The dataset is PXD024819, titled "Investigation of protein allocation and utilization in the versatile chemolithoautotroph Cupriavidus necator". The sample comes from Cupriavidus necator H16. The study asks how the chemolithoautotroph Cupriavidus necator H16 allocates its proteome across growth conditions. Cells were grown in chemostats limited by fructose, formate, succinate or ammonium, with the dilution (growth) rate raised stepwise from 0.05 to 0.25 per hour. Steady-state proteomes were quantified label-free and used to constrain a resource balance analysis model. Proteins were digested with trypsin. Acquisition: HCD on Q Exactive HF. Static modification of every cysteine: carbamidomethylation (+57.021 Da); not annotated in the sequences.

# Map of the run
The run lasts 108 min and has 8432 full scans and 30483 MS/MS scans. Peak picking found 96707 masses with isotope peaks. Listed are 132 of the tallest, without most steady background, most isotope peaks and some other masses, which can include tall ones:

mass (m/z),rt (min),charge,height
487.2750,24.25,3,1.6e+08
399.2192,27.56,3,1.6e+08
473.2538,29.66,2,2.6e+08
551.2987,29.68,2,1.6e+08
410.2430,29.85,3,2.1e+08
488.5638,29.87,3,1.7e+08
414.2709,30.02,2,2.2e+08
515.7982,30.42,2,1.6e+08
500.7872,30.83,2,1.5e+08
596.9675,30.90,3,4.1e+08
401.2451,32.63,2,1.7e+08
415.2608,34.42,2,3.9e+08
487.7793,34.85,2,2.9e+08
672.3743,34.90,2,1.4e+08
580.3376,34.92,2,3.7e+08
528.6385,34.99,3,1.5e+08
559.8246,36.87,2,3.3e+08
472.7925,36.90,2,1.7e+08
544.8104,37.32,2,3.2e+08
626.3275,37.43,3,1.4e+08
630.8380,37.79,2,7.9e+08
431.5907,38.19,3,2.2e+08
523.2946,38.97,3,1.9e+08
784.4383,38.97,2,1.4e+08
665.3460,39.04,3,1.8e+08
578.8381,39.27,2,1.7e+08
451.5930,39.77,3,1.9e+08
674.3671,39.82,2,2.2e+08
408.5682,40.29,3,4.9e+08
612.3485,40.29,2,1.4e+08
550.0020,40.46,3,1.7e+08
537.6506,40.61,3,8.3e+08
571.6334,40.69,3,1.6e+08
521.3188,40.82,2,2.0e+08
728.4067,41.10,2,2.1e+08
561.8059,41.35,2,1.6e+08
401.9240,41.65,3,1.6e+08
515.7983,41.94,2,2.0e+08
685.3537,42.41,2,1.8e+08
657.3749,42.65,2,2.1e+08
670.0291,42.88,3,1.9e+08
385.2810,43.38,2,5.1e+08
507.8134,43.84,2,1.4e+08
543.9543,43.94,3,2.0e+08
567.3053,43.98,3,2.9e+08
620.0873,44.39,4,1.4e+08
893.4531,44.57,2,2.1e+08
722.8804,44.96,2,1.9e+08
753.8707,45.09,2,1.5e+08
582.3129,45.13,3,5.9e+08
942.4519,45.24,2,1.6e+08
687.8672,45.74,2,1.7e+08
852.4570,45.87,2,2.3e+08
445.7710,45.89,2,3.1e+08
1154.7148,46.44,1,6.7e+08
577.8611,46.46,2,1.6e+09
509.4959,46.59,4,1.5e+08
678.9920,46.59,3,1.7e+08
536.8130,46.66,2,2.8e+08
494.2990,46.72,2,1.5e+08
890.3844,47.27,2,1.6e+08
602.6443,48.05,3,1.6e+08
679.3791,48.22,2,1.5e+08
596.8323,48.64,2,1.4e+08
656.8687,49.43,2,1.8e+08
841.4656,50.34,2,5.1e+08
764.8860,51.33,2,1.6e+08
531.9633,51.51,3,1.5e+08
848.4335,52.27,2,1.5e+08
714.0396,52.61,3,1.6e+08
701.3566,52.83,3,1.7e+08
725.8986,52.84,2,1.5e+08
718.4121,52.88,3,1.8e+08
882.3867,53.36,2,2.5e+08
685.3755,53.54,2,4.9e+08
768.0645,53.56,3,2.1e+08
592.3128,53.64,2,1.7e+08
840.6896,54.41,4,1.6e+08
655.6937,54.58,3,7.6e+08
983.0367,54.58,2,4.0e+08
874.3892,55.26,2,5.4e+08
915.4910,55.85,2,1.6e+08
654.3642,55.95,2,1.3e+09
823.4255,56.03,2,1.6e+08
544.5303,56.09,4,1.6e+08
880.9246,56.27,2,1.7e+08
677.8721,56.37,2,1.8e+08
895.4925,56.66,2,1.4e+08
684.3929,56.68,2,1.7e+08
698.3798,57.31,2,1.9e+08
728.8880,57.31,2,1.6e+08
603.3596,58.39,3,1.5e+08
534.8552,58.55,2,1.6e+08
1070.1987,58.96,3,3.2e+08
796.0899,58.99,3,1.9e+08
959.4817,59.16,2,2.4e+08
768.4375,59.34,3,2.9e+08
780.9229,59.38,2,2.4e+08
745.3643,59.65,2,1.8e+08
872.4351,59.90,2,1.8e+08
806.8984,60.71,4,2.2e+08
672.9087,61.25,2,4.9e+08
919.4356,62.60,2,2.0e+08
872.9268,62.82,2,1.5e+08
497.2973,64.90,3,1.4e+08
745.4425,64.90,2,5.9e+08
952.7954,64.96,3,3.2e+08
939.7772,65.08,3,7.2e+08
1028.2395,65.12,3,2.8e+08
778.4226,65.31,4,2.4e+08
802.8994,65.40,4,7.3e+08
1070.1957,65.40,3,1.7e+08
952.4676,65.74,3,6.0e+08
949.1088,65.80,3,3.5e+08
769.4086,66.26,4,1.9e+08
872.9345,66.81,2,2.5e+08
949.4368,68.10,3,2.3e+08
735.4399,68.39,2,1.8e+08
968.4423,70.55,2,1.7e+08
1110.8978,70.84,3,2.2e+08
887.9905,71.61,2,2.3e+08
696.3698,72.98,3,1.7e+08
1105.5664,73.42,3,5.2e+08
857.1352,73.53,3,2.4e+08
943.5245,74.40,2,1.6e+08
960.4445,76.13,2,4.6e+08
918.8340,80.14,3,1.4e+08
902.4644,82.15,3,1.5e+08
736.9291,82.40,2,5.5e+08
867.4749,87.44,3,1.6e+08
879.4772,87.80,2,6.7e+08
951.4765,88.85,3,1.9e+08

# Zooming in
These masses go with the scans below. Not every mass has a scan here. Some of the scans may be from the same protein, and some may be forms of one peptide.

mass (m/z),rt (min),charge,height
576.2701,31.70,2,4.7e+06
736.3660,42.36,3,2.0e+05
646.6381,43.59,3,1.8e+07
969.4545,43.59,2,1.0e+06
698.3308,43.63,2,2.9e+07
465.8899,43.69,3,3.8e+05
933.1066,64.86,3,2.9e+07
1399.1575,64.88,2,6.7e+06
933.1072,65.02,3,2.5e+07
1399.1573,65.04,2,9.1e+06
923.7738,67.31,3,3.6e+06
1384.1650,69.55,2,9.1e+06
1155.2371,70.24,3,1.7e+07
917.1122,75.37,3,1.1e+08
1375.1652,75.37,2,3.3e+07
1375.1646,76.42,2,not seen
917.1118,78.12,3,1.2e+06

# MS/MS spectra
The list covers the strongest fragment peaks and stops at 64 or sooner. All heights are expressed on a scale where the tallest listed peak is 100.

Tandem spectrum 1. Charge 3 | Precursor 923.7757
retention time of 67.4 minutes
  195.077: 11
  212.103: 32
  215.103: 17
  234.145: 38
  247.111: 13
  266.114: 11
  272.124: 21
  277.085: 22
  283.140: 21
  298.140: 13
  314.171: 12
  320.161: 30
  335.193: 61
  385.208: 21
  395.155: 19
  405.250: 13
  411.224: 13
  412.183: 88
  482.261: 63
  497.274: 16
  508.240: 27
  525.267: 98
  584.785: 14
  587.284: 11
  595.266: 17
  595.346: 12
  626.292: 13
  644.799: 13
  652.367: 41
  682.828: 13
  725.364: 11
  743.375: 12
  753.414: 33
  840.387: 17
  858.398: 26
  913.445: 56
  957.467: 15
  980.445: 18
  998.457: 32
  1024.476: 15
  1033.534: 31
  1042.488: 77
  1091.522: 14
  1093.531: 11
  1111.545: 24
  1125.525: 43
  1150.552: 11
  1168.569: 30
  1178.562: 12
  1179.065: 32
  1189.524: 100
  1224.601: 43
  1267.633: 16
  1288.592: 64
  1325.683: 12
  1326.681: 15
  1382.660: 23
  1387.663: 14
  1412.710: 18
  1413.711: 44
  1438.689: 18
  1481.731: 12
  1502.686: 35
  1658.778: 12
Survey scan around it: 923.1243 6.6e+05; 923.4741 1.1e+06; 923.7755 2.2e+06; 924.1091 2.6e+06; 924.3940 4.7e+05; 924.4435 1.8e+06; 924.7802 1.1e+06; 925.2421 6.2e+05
Top hit: NPAELPW[Trp->Kynurenin]GELGVDVVM[Oxidation]ECTGLFTSK
Conf.: probable
Protein: Glyceraldehyde-3-phosphate dehydrogenase, chromosomal (cbbGC, P50321) (or a close relative)
Fragment matches:
m/z 234.145: y2
m/z 335.193: y3
m/z 482.261: y4
m/z 595.346: y5
m/z 652.367: y6
m/z 753.414: y7
m/z 913.445: y8
m/z 1042.488: y9
m/z 1189.524: y10
m/z 595.266: y10(2+)
m/z 1288.592: y11
m/z 644.799: y11(2+)
m/z 1387.663: y12
m/z 1502.686: y13
m/z 1658.778: y15
m/z 212.103: b2
m/z 283.140: b3
m/z 412.183: b4
m/z 525.267: b5
m/z 998.457: b9
m/z 1111.545: b10
m/z 1168.569: b11
m/z 1267.633: b12
m/z 1382.660: b13
m/z 1481.731: b14
m/z 1024.476: y9-18
m/z 1125.525: y10-64
m/z 1224.601: y11-64
m/z 1438.689: y13-64
m/z 195.077: b2-17
m/z 266.114: b3-17
m/z 395.155: b4-17
m/z 508.240: b5-17
m/z 980.445: b9-18
m/z 1093.531: b10-18
m/z 1150.552: b11-18
m/z 497.274: a5
m/z 215.103: int. VD
m/z 247.111: int. VM[Oxidation]
m/z 272.124: int. GVD
m/z 277.085: int. M[Oxidation]E
m/z 298.140: int. PAE
m/z 314.171: int. AEL
m/z 385.208: int. LGVD
m/z 411.224: int. PAEL
m/z 587.284: int. PW[Trp->Kynurenin]GEL

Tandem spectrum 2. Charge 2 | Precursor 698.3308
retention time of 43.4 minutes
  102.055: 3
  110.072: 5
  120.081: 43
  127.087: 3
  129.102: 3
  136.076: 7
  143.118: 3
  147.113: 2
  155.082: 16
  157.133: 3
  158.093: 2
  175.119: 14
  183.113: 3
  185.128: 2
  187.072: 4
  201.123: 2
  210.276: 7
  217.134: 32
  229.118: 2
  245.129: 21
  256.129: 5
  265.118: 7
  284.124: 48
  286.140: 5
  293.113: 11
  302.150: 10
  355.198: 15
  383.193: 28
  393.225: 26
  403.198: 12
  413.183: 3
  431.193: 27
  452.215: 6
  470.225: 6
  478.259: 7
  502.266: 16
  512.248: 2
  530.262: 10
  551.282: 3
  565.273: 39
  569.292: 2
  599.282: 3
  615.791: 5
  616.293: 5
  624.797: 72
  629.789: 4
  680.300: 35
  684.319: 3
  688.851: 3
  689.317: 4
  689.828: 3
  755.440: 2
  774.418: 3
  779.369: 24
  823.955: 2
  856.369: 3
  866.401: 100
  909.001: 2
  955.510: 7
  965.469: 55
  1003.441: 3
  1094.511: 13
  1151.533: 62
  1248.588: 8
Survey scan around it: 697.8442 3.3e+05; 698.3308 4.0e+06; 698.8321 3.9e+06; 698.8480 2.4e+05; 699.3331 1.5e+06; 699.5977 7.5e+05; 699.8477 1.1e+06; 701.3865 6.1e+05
Top hit: FPGEVSVDGDAFR
Conf.: confident
Protein: Glyceraldehyde-3-phosphate dehydrogenase, chromosomal (cbbGC, P50321) (or a close relative)
Fragment matches:
m/z 175.119: y1
m/z 393.225: y3
m/z 565.273: y5
m/z 680.300: y6
m/z 779.369: y7
m/z 866.401: y8
m/z 965.469: y9
m/z 1094.511: y10
m/z 1151.533: y11
m/z 1248.588: y12
m/z 624.797: y12(2+)
m/z 245.129: b2
m/z 302.150: b3
m/z 431.193: b4
m/z 530.262: b5
m/z 1003.441: b10
m/z 158.093: y1-17
m/z 615.791: y12-18(2+)
m/z 413.183: b4-18
m/z 512.248: b5-18
m/z 599.282: b6-18
m/z 217.134: a2
m/z 403.198: a4
m/z 502.266: a5
m/z 127.087: int. PG-28
m/z 155.082: int. PG
m/z 187.072: int. GE
m/z 201.123: int. EV-28
m/z 229.118: int. EV
m/z 284.124: int. PGE
m/z 286.140: int. GEV
m/z 383.193: int. PGEV
m/z 470.225: int. PGEVS
m/z 569.292: int. PGEVSV
m/z 102.055: immonium E
m/z 120.081: immonium F
m/z 616.293: y12-18(2+) iso1

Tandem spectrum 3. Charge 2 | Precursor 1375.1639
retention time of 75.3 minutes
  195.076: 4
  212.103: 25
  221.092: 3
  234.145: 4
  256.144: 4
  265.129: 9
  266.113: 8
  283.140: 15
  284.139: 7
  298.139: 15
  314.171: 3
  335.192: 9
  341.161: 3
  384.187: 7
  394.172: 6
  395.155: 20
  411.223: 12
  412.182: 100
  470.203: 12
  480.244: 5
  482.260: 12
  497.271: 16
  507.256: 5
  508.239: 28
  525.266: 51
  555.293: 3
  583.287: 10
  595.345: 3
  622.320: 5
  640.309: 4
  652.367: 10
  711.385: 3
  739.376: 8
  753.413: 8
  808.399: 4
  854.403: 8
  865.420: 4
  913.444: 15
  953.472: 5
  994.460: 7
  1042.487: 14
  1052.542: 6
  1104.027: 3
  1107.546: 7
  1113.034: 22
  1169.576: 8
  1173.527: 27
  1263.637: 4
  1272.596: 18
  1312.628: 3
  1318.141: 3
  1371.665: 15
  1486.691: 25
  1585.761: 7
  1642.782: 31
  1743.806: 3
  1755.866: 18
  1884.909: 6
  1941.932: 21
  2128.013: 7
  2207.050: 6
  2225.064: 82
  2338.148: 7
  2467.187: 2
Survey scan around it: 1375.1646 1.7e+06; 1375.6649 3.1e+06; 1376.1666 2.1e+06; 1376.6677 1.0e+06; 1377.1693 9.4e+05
Compared with scan 1, this peptide measures about 19.99 Da lighter. Shared peaks include that scan's y2, y3, y4, y5, y6, y7, y8 and y9.
Top hit: NPAELPWGELGVDVVMECTGLFTSK
Conf.: confident
Protein: Glyceraldehyde-3-phosphate dehydrogenase, chromosomal (cbbGC, P50321) (or a close relative)
Fragment matches:
m/z 234.145: y2
m/z 335.192: y3
m/z 482.260: y4
m/z 595.345: y5
m/z 652.367: y6
m/z 753.413: y7
m/z 913.444: y8
m/z 1042.487: y9
m/z 1173.527: y10
m/z 1272.596: y11
m/z 1371.665: y12
m/z 1486.691: y13
m/z 1585.761: y14
m/z 1642.782: y15
m/z 1755.866: y16
m/z 1884.909: y17
m/z 1941.932: y18
m/z 2128.013: y19
m/z 2225.064: y20
m/z 1113.034: y20(2+)
m/z 2338.148: y21
m/z 1169.576: y21(2+)
m/z 2467.187: y22
m/z 1318.141: y24(2+)
m/z 212.103: b2
m/z 283.140: b3
m/z 412.182: b4
m/z 525.266: b5
m/z 622.320: b6
m/z 808.399: b7
m/z 865.420: b8
m/z 994.460: b9
m/z 1107.546: b10
m/z 1263.637: b12
m/z 2207.050: y20-18
m/z 1104.027: y20-18(2+)
m/z 195.076: b2-17
m/z 265.129: b3-18
m/z 266.113: b3-17
m/z 394.172: b4-18
m/z 395.155: b4-17
m/z 507.256: b5-18
m/z 508.239: b5-17
m/z 384.187: a4
m/z 497.271: a5
m/z 256.144: int. PW-28
m/z 284.139: int. PW
m/z 298.139: int. PAE
m/z 314.171: int. AEL
m/z 341.161: int. PWG
m/z 411.223: int. PAEL
m/z 470.203: int. PWGE
m/z 583.287: int. PWGEL
m/z 640.309: int. PWGELG

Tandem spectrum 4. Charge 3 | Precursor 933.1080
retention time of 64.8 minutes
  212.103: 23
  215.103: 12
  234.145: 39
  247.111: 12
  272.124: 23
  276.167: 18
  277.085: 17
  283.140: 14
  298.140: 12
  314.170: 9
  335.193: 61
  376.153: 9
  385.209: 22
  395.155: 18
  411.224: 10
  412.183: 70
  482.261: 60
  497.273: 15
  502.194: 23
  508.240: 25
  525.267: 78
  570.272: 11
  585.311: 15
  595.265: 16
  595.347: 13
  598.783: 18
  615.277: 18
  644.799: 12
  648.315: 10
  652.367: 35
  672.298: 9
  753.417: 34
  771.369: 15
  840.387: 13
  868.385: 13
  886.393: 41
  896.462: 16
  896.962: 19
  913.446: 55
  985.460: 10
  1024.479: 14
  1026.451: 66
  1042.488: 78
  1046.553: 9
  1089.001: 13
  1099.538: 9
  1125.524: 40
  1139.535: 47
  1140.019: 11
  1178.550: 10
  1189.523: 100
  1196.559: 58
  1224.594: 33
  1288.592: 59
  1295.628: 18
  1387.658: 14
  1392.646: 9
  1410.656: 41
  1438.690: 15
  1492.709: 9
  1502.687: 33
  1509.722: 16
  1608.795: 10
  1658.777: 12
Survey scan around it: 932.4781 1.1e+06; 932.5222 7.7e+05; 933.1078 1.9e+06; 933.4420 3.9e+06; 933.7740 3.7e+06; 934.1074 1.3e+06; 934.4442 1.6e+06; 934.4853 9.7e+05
Compared with scan 1, the neutral mass is about 28.00 Da heavier. Recurring here: scan 1's y9, y10, y10(2+), y11, y11(2+), y12, y13 and y15. Shifted by that mass: that scan's b9 to 1026.451, b10 to 1139.535, b11 to 1196.559, b12 to 1295.628, b13 to 1410.656.
Top hit: NPAELPW[Dioxidation]GELGVDVVM[Oxidation]ECTGLFTSK
Conf.: probable
Protein: Glyceraldehyde-3-phosphate dehydrogenase, chromosomal (cbbGC, P50321) (or a close relative)
Fragment matches:
m/z 234.145: y2
m/z 335.193: y3
m/z 482.261: y4
m/z 595.347: y5
m/z 652.367: y6
m/z 753.417: y7
m/z 913.446: y8
m/z 1042.488: y9
m/z 1189.523: y10
m/z 595.265: y10(2+)
m/z 1288.592: y11
m/z 644.799: y11(2+)
m/z 1387.658: y12
m/z 1502.687: y13
m/z 1658.777: y15
m/z 212.103: b2
m/z 283.140: b3
m/z 412.183: b4
m/z 525.267: b5
m/z 840.387: b7
m/z 1026.451: b9
m/z 1139.535: b10
m/z 1196.559: b11
m/z 1295.628: b12
m/z 1410.656: b13
m/z 1509.722: b14
m/z 1608.795: b15
m/z 1024.479: y9-18
m/z 1125.524: y10-64
m/z 1224.594: y11-64
m/z 1438.690: y13-64
m/z 395.155: b4-17
m/z 508.240: b5-17
m/z 1178.550: b11-18
m/z 1392.646: b13-18
m/z 1492.709: b14-17
m/z 497.273: a5
m/z 215.103: int. VD
m/z 247.111: int. VM[Oxidation]
m/z 272.124: int. GVD
m/z 277.085: int. M[Oxidation]E
m/z 298.140: int. PAE
m/z 314.170: int. AEL
m/z 376.153: int. VM[Oxidation]E
m/z 385.209: int. LGVD
m/z 411.224: int. PAEL
m/z 502.194: int. PW[Dioxidation]GE
m/z 615.277: int. PW[Dioxidation]GEL
m/z 672.298: int. PW[Dioxidation]GELG

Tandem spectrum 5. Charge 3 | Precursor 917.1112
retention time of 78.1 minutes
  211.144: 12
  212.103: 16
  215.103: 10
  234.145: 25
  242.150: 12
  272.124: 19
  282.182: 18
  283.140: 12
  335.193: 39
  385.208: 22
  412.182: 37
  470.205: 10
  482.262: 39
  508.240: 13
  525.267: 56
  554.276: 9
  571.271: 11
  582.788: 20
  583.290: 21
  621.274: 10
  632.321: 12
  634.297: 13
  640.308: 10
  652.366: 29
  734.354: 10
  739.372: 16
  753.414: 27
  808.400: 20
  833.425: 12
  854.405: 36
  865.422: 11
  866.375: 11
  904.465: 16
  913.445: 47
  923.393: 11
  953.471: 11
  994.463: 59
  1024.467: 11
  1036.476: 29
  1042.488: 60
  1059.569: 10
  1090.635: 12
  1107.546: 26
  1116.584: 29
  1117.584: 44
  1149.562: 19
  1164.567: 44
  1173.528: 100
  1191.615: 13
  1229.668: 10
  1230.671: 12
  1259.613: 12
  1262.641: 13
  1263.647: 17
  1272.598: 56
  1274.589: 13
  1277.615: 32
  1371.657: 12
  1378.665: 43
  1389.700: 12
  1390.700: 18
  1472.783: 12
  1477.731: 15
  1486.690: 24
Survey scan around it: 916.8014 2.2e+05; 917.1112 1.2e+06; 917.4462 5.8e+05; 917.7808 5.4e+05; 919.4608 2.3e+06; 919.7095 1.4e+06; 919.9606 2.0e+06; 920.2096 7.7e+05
The same neutral mass as scan 3, in a different charge state, but 3 min later. The peaks in common include that scan's y6, y7, y8, y9, y10, y11, y12 and y13.
Top hit: NPAELPWGELGVDVVMECTGLFTSK
Conf.: probable
Next best: PNAELPWGELGVDVVMECTGLFTSK [unlikely]
Protein: Glyceraldehyde-3-phosphate dehydrogenase, chromosomal (cbbGC, P50321) (or a close relative)
Fragment matches for the first candidate:
m/z 234.145: y2
m/z 335.193: y3
m/z 482.262: y4
m/z 652.366: y6
m/z 753.414: y7
m/z 913.445: y8
m/z 1042.488: y9
m/z 1173.528: y10
m/z 1272.598: y11
m/z 1371.657: y12
m/z 1486.690: y13
m/z 212.103: b2
m/z 283.140: b3
m/z 412.182: b4
m/z 525.267: b5
m/z 808.400: b7
m/z 865.422: b8
m/z 994.463: b9
m/z 1107.546: b10
m/z 1164.567: b11
m/z 1263.647: b12
m/z 1378.665: b13
m/z 1477.731: b14
m/z 508.240: b5-17
m/z 211.144: int. LP
m/z 215.103: int. VD
m/z 272.124: int. GVD
m/z 385.208: int. LGVD
m/z 470.205: int. PWGE
m/z 583.290: int. PWGEL
m/z 640.308: int. PWGELG

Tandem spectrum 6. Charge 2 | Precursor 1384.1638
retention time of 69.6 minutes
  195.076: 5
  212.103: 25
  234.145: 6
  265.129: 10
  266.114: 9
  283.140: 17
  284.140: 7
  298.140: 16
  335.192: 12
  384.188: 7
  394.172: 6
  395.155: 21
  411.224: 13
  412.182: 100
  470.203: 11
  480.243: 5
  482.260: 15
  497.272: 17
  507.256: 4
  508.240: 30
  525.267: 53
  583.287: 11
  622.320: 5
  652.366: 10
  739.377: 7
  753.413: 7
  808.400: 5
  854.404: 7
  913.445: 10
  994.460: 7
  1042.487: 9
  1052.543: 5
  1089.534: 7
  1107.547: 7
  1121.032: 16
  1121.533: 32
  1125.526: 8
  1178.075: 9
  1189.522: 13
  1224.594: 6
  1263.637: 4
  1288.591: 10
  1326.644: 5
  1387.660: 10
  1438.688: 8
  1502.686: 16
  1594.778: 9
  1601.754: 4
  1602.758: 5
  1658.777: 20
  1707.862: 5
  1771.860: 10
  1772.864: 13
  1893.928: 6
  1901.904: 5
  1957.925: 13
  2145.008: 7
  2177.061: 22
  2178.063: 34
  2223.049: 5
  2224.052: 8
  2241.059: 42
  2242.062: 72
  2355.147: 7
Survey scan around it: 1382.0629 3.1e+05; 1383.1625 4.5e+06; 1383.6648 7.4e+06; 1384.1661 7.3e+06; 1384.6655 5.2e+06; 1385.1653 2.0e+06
Top hit: NPAELPWGELGVDVVM[Oxidation]ECTGLFTSK as its M+2 isotope
Conf.: confident
Protein: Glyceraldehyde-3-phosphate dehydrogenase, chromosomal (cbbGC, P50321) (or a close relative)
Fragment matches:
m/z 234.145: y2
m/z 335.192: y3
m/z 482.260: y4
m/z 652.366: y6
m/z 753.413: y7
m/z 913.445: y8
m/z 1042.487: y9
m/z 1189.522: y10
m/z 1288.591: y11
m/z 1387.660: y12
m/z 1502.686: y13
m/z 1601.754: y14
m/z 1658.777: y15
m/z 1771.860: y16
m/z 1957.925: y18
m/z 2241.059: y20
m/z 1121.032: y20(2+)
m/z 212.103: b2
m/z 283.140: b3
m/z 412.182: b4
m/z 525.267: b5
m/z 622.320: b6
m/z 808.400: b7
m/z 994.460: b9
m/z 1107.547: b10
m/z 1263.637: b12
m/z 1125.526: y10-64
m/z 1224.594: y11-64
m/z 1438.688: y13-64
m/z 1594.778: y15-64
m/z 1707.862: y16-64
m/z 1893.928: y18-64
m/z 2177.061: y20-64
m/z 2223.049: y20-18
m/z 195.076: b2-17
m/z 265.129: b3-18
m/z 266.114: b3-17
m/z 394.172: b4-18
m/z 395.155: b4-17
m/z 507.256: b5-18
m/z 508.240: b5-17
m/z 1089.534: b10-18
m/z 384.188: a4
m/z 497.272: a5
m/z 284.140: int. PW
m/z 298.140: int. PAE
m/z 411.224: int. PAEL
m/z 470.203: int. PWGE
m/z 583.287: int. PWGEL
m/z 1121.533: y20(2+) iso1
m/z 1602.758: y14 iso1
m/z 1772.864: y16 iso1
m/z 2178.063: y20-64 iso1
m/z 2224.052: y20-18 iso1
m/z 2242.062: y20 iso1

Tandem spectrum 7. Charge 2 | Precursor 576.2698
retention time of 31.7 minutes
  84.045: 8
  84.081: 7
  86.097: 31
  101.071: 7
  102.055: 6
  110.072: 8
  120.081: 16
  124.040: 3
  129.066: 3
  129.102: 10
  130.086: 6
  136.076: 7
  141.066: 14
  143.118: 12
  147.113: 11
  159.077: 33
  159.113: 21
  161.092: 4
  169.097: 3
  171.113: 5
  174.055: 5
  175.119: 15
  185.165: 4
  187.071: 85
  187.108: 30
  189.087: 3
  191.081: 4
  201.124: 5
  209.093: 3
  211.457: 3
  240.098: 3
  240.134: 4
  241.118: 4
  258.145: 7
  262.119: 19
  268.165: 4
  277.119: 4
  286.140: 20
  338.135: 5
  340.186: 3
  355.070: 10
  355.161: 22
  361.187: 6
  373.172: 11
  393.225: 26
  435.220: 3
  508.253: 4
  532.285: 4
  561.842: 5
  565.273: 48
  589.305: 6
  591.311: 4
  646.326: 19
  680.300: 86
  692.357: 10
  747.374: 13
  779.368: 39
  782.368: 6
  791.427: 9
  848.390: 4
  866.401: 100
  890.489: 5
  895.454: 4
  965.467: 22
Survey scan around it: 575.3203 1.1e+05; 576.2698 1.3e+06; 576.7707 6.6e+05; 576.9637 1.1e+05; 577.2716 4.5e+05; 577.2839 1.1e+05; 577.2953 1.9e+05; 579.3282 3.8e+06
Compared with scan 2, this peptide measures about 244.12 Da lighter. Shared peaks include scan 2's y1, y3, y5, y6, y7, y8 and y9. Shifted by that mass: that scan's b4 to 187.071 (b2 here), b5 to 286.140 (b3 here).
Top hit: GEVSVDGDAFR
Conf.: confident
Protein: Glyceraldehyde-3-phosphate dehydrogenase, chromosomal (cbbGC, P50321) (or a close relative)
Fragment matches:
m/z 175.119: y1
m/z 393.225: y3
m/z 508.253: y4
m/z 565.273: y5
m/z 680.300: y6
m/z 779.368: y7
m/z 866.401: y8
m/z 965.467: y9
m/z 187.071: b2
m/z 286.140: b3
m/z 373.172: b4
m/z 848.390: y8-18
m/z 355.161: b4-18
m/z 159.077: a2
m/z 258.145: a3
m/z 159.113: int. VS-28
m/z 169.097: int. VS-18
m/z 187.108: int. VS
m/z 84.045: immonium E-18
m/z 102.055: immonium E
m/z 120.081: immonium F

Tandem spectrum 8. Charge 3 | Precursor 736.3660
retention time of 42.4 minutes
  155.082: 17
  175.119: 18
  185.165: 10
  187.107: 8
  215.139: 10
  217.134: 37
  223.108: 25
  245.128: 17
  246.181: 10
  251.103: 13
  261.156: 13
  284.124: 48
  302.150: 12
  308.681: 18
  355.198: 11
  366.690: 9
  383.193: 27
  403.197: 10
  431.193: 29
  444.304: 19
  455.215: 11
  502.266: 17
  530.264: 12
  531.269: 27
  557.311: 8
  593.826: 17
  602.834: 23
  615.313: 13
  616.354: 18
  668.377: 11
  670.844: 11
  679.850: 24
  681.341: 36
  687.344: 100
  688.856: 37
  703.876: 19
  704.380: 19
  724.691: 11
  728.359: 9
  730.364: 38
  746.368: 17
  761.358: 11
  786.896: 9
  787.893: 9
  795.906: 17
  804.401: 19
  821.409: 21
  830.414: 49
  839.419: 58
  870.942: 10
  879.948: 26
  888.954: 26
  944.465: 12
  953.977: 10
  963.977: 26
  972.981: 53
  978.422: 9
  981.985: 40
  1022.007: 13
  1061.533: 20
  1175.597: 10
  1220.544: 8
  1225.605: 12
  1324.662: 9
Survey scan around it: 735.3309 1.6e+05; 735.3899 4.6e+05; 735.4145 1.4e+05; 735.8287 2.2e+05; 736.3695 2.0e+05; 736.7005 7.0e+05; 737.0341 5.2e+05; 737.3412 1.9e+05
Against scan 2, this peptide measures about 811.43 Da heavier. Shared peaks include scan 2's b2, b3, b4, b5 and y1.
Top hit: FPGEVSVDGDAFRVN[Deamidated]GDRIR
Conf.: probable
Protein: Glyceraldehyde-3-phosphate dehydrogenase, chromosomal (cbbGC, P50321) (or a close relative)
Fragment matches:
m/z 175.119: y1
m/z 444.304: y3
m/z 616.354: y5
m/z 308.681: y5(2+)
m/z 602.834: y10(2+)
m/z 688.856: y12(2+)
m/z 746.368: y13(2+)
m/z 795.906: y14(2+)
m/z 839.419: y15(2+)
m/z 888.954: y16(2+)
m/z 981.985: y18(2+)
m/z 687.344: y19(3+)
m/z 245.128: b2
m/z 302.150: b3
m/z 431.193: b4
m/z 530.264: b5
m/z 593.826: y10-18(2+)
m/z 679.850: y12-18(2+)
m/z 786.896: y14-18(2+)
m/z 830.414: y15-18(2+)
m/z 879.948: y16-18(2+)
m/z 944.465: y17-18(2+)
m/z 972.981: y18-18(2+)
m/z 1022.007: y19-17(2+)
m/z 217.134: a2
m/z 403.197: a4
m/z 502.266: a5
m/z 730.364: prec-18(3+)
m/z 155.082: int. PG
m/z 187.107: int. VS
m/z 284.124: int. PGE
m/z 383.193: int. PGEV

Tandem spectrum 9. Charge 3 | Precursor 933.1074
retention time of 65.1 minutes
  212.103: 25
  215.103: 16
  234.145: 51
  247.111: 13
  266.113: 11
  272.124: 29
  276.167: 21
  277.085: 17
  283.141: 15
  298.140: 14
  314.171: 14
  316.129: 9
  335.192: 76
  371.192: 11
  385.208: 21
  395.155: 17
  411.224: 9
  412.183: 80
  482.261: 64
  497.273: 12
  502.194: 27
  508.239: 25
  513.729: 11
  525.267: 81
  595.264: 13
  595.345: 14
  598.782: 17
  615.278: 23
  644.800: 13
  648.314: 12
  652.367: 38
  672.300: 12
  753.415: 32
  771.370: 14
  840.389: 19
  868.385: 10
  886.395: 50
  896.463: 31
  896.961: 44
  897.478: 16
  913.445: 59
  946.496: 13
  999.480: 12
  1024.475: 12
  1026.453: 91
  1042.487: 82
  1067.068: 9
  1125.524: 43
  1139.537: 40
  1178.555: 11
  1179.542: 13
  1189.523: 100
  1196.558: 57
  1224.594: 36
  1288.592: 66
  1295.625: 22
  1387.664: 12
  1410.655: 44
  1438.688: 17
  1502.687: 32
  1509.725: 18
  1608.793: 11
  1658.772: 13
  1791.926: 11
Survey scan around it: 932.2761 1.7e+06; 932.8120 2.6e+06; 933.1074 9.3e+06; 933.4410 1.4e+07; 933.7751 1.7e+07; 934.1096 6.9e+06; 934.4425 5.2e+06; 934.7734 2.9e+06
The same precursor as scan 4 and at about the same time. The peaks in common include scan 4's y9, y10, y10(2+), y11, y11(2+), y12, y13 and y15.
Top hit: NPAELPW[Dioxidation]GELGVDVVM[Oxidation]ECTGLFTSK
Conf.: probable
Protein: Glyceraldehyde-3-phosphate dehydrogenase, chromosomal (cbbGC, P50321) (or a close relative)
Fragment matches:
m/z 234.145: y2
m/z 335.192: y3
m/z 482.261: y4
m/z 595.345: y5
m/z 652.367: y6
m/z 753.415: y7
m/z 913.445: y8
m/z 1042.487: y9
m/z 1189.523: y10
m/z 595.264: y10(2+)
m/z 1288.592: y11
m/z 644.800: y11(2+)
m/z 1387.664: y12
m/z 1502.687: y13
m/z 1658.772: y15
m/z 212.103: b2
m/z 283.141: b3
m/z 412.183: b4
m/z 525.267: b5
m/z 840.389: b7
m/z 1026.453: b9
m/z 1139.537: b10
m/z 1196.558: b11
m/z 1295.625: b12
m/z 1410.655: b13
m/z 1509.725: b14
m/z 1608.793: b15
m/z 1024.475: y9-18
m/z 1125.524: y10-64
m/z 1224.594: y11-64
m/z 1438.688: y13-64
m/z 266.113: b3-17
m/z 395.155: b4-17
m/z 508.239: b5-17
m/z 1178.555: b11-18
m/z 1179.542: b11-17
m/z 497.273: a5
m/z 215.103: int. VD
m/z 247.111: int. VM[Oxidation]
m/z 272.124: int. GVD
m/z 277.085: int. M[Oxidation]E
m/z 298.140: int. PAE
m/z 314.171: int. AEL
m/z 316.129: int. PW[Dioxidation]
m/z 371.192: int. GVDV
m/z 385.208: int. LGVD
m/z 411.224: int. PAEL
m/z 502.194: int. PW[Dioxidation]GE
m/z 615.278: int. PW[Dioxidation]GEL
m/z 672.300: int. PW[Dioxidation]GELG

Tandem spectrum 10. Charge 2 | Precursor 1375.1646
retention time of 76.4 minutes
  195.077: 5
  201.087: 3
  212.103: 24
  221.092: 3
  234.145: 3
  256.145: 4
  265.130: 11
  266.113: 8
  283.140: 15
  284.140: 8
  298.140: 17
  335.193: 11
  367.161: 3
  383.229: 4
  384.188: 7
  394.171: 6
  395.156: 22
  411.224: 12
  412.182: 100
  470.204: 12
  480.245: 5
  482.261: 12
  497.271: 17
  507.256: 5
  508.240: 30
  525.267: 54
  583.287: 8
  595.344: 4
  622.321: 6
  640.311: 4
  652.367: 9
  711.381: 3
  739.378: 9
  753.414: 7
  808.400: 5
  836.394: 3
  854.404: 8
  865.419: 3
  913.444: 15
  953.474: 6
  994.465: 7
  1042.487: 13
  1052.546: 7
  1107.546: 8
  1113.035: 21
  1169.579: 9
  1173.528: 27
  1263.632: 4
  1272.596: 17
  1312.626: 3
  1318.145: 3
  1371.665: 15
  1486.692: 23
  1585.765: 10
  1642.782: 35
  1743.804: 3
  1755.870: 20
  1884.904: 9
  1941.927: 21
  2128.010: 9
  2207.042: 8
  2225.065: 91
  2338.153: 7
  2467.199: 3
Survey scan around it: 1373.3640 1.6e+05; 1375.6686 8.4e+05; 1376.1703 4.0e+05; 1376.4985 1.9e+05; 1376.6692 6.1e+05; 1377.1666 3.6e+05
Same precursor as scan 3. The peaks in common include that scan's y18, y19, y20, y20(2+), y21, y21(2+), y22 and y24(2+).
Top hit: NPAELPWGELGVDVVMECTGLFTSK
Conf.: confident
Protein: Glyceraldehyde-3-phosphate dehydrogenase, chromosomal (cbbGC, P50321) (or a close relative)
Fragment matches:
m/z 234.145: y2
m/z 335.193: y3
m/z 482.261: y4
m/z 595.344: y5
m/z 652.367: y6
m/z 753.414: y7
m/z 913.444: y8
m/z 1042.487: y9
m/z 1173.528: y10
m/z 1272.596: y11
m/z 1371.665: y12
m/z 1486.692: y13
m/z 1585.765: y14
m/z 1642.782: y15
m/z 1755.870: y16
m/z 1884.904: y17
m/z 1941.927: y18
m/z 2128.010: y19
m/z 2225.065: y20
m/z 1113.035: y20(2+)
m/z 2338.153: y21
m/z 1169.579: y21(2+)
m/z 2467.199: y22
m/z 1318.145: y24(2+)
m/z 212.103: b2
m/z 283.140: b3
m/z 412.182: b4
m/z 525.267: b5
m/z 622.321: b6
m/z 808.400: b7
m/z 865.419: b8
m/z 994.465: b9
m/z 1107.546: b10
m/z 1263.632: b12
m/z 2207.042: y20-18
m/z 195.077: b2-17
m/z 265.130: b3-18
m/z 266.113: b3-17
m/z 394.171: b4-18
m/z 395.156: b4-17
m/z 507.256: b5-18
m/z 508.240: b5-17
m/z 384.188: a4
m/z 497.271: a5
m/z 201.087: int. AE
m/z 256.145: int. PW-28
m/z 284.140: int. PW
m/z 298.140: int. PAE
m/z 411.224: int. PAEL
m/z 470.204: int. PWGE
m/z 583.287: int. PWGEL
m/z 640.311: int. PWGELG

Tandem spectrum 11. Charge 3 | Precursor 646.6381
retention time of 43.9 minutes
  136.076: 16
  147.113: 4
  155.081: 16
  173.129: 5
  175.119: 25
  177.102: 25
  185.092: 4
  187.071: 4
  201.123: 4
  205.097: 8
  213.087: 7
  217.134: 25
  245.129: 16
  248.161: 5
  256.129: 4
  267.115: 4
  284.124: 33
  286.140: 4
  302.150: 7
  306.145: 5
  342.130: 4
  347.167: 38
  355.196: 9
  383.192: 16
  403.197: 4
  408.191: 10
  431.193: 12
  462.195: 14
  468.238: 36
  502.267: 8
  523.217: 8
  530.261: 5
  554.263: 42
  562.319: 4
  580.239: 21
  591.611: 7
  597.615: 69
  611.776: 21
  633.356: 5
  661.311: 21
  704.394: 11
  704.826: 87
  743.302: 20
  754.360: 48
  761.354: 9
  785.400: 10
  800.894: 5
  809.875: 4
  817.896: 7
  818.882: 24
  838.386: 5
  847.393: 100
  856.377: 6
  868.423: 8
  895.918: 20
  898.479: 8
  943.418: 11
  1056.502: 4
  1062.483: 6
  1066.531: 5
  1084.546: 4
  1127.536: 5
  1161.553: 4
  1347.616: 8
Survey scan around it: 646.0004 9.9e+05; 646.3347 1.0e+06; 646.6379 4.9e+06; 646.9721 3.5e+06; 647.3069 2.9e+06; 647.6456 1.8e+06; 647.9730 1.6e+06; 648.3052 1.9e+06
Compared with scan 8, this peptide measures about 269.18 Da lighter. Recurring here: scan 8's b2, b3, b4, b5 and y1. Moved by the same mass, divided by the ion's charge: scan 8's y5 to 347.167 (y3 here), y10(2+) to 468.238 (y8(2+) here), y12(2+) to 554.263 (y10(2+) here), y13(2+) to 611.776 (y11(2+) here), y14(2+) to 661.311 (y12(2+) here).
Top hit: FPGEVSVDGDAFRVN[Deamidated]GDR
Conf.: confident
Protein: Glyceraldehyde-3-phosphate dehydrogenase, chromosomal (cbbGC, P50321) (or a close relative)
Fragment matches:
m/z 175.119: y1
m/z 347.167: y3
m/z 462.195: y4
m/z 468.238: y8(2+)
m/z 554.263: y10(2+)
m/z 611.776: y11(2+)
m/z 661.311: y12(2+)
m/z 704.826: y13(2+)
m/z 754.360: y14(2+)
m/z 818.882: y15(2+)
m/z 847.393: y16(2+)
m/z 895.918: y17(2+)
m/z 597.615: y17(3+)
m/z 245.129: b2
m/z 302.150: b3
m/z 431.193: b4
m/z 530.261: b5
m/z 809.875: y15-18(2+)
m/z 838.386: y16-18(2+)
m/z 217.134: a2
m/z 403.197: a4
m/z 502.267: a5
m/z 155.081: int. PG
m/z 187.071: int. GE
m/z 284.124: int. PGE
m/z 286.140: int. GEV
m/z 383.192: int. PGEV

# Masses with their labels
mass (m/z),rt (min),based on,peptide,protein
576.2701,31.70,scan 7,GEVSVDGDAFR,cbbGC (or a close relative)
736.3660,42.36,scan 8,FPGEVSVDGDAFRVN[Deamidated]GDRIR,cbbGC (or a close relative)
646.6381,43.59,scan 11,FPGEVSVDGDAFRVN[Deamidated]GDR,cbbGC (or a close relative)
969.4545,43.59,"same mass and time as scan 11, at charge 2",FPGEVSVDGDAFRVN[Deamidated]GDR,cbbGC (or a close relative)
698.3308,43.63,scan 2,FPGEVSVDGDAFR,cbbGC (or a close relative)
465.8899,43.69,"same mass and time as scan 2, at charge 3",FPGEVSVDGDAFR,cbbGC (or a close relative)
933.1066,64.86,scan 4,NPAELPW[Dioxidation]GELGVDVVM[Oxidation]ECTGLFTSK,cbbGC (or a close relative)
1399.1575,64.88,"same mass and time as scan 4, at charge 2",NPAELPW[Dioxidation]GELGVDVVM[Oxidation]ECTGLFTSK,cbbGC (or a close relative)
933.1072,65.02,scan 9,NPAELPW[Dioxidation]GELGVDVVM[Oxidation]ECTGLFTSK,cbbGC (or a close relative)
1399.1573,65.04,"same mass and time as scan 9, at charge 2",NPAELPW[Dioxidation]GELGVDVVM[Oxidation]ECTGLFTSK,cbbGC (or a close relative)
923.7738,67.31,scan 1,NPAELPW[Trp->Kynurenin]GELGVDVVM[Oxidation]ECTGLFTSK,cbbGC (or a close relative)
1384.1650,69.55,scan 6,NPAELPWGELGVDVVM[Oxidation]ECTGLFTSK as its M+2 isotope,cbbGC (or a close relative)
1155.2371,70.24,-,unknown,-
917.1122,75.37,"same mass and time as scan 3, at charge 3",NPAELPWGELGVDVVMECTGLFTSK,cbbGC (or a close relative)
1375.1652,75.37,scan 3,NPAELPWGELGVDVVMECTGLFTSK,cbbGC (or a close relative)
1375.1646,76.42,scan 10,NPAELPWGELGVDVVMECTGLFTSK,cbbGC (or a close relative)
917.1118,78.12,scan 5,NPAELPWGELGVDVVMECTGLFTSK,cbbGC (or a close relative)

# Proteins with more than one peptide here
- Scans 1, 2, 3, 4, 5, 6, 7, 8, 9, 10 and 11: 5 peptides of Glyceraldehyde-3-phosphate dehydrogenase, chromosomal (cbbGC, P50321). These scans cover residues 57-76 and 82-106 of its 336 residues. Each could also come from a close relative.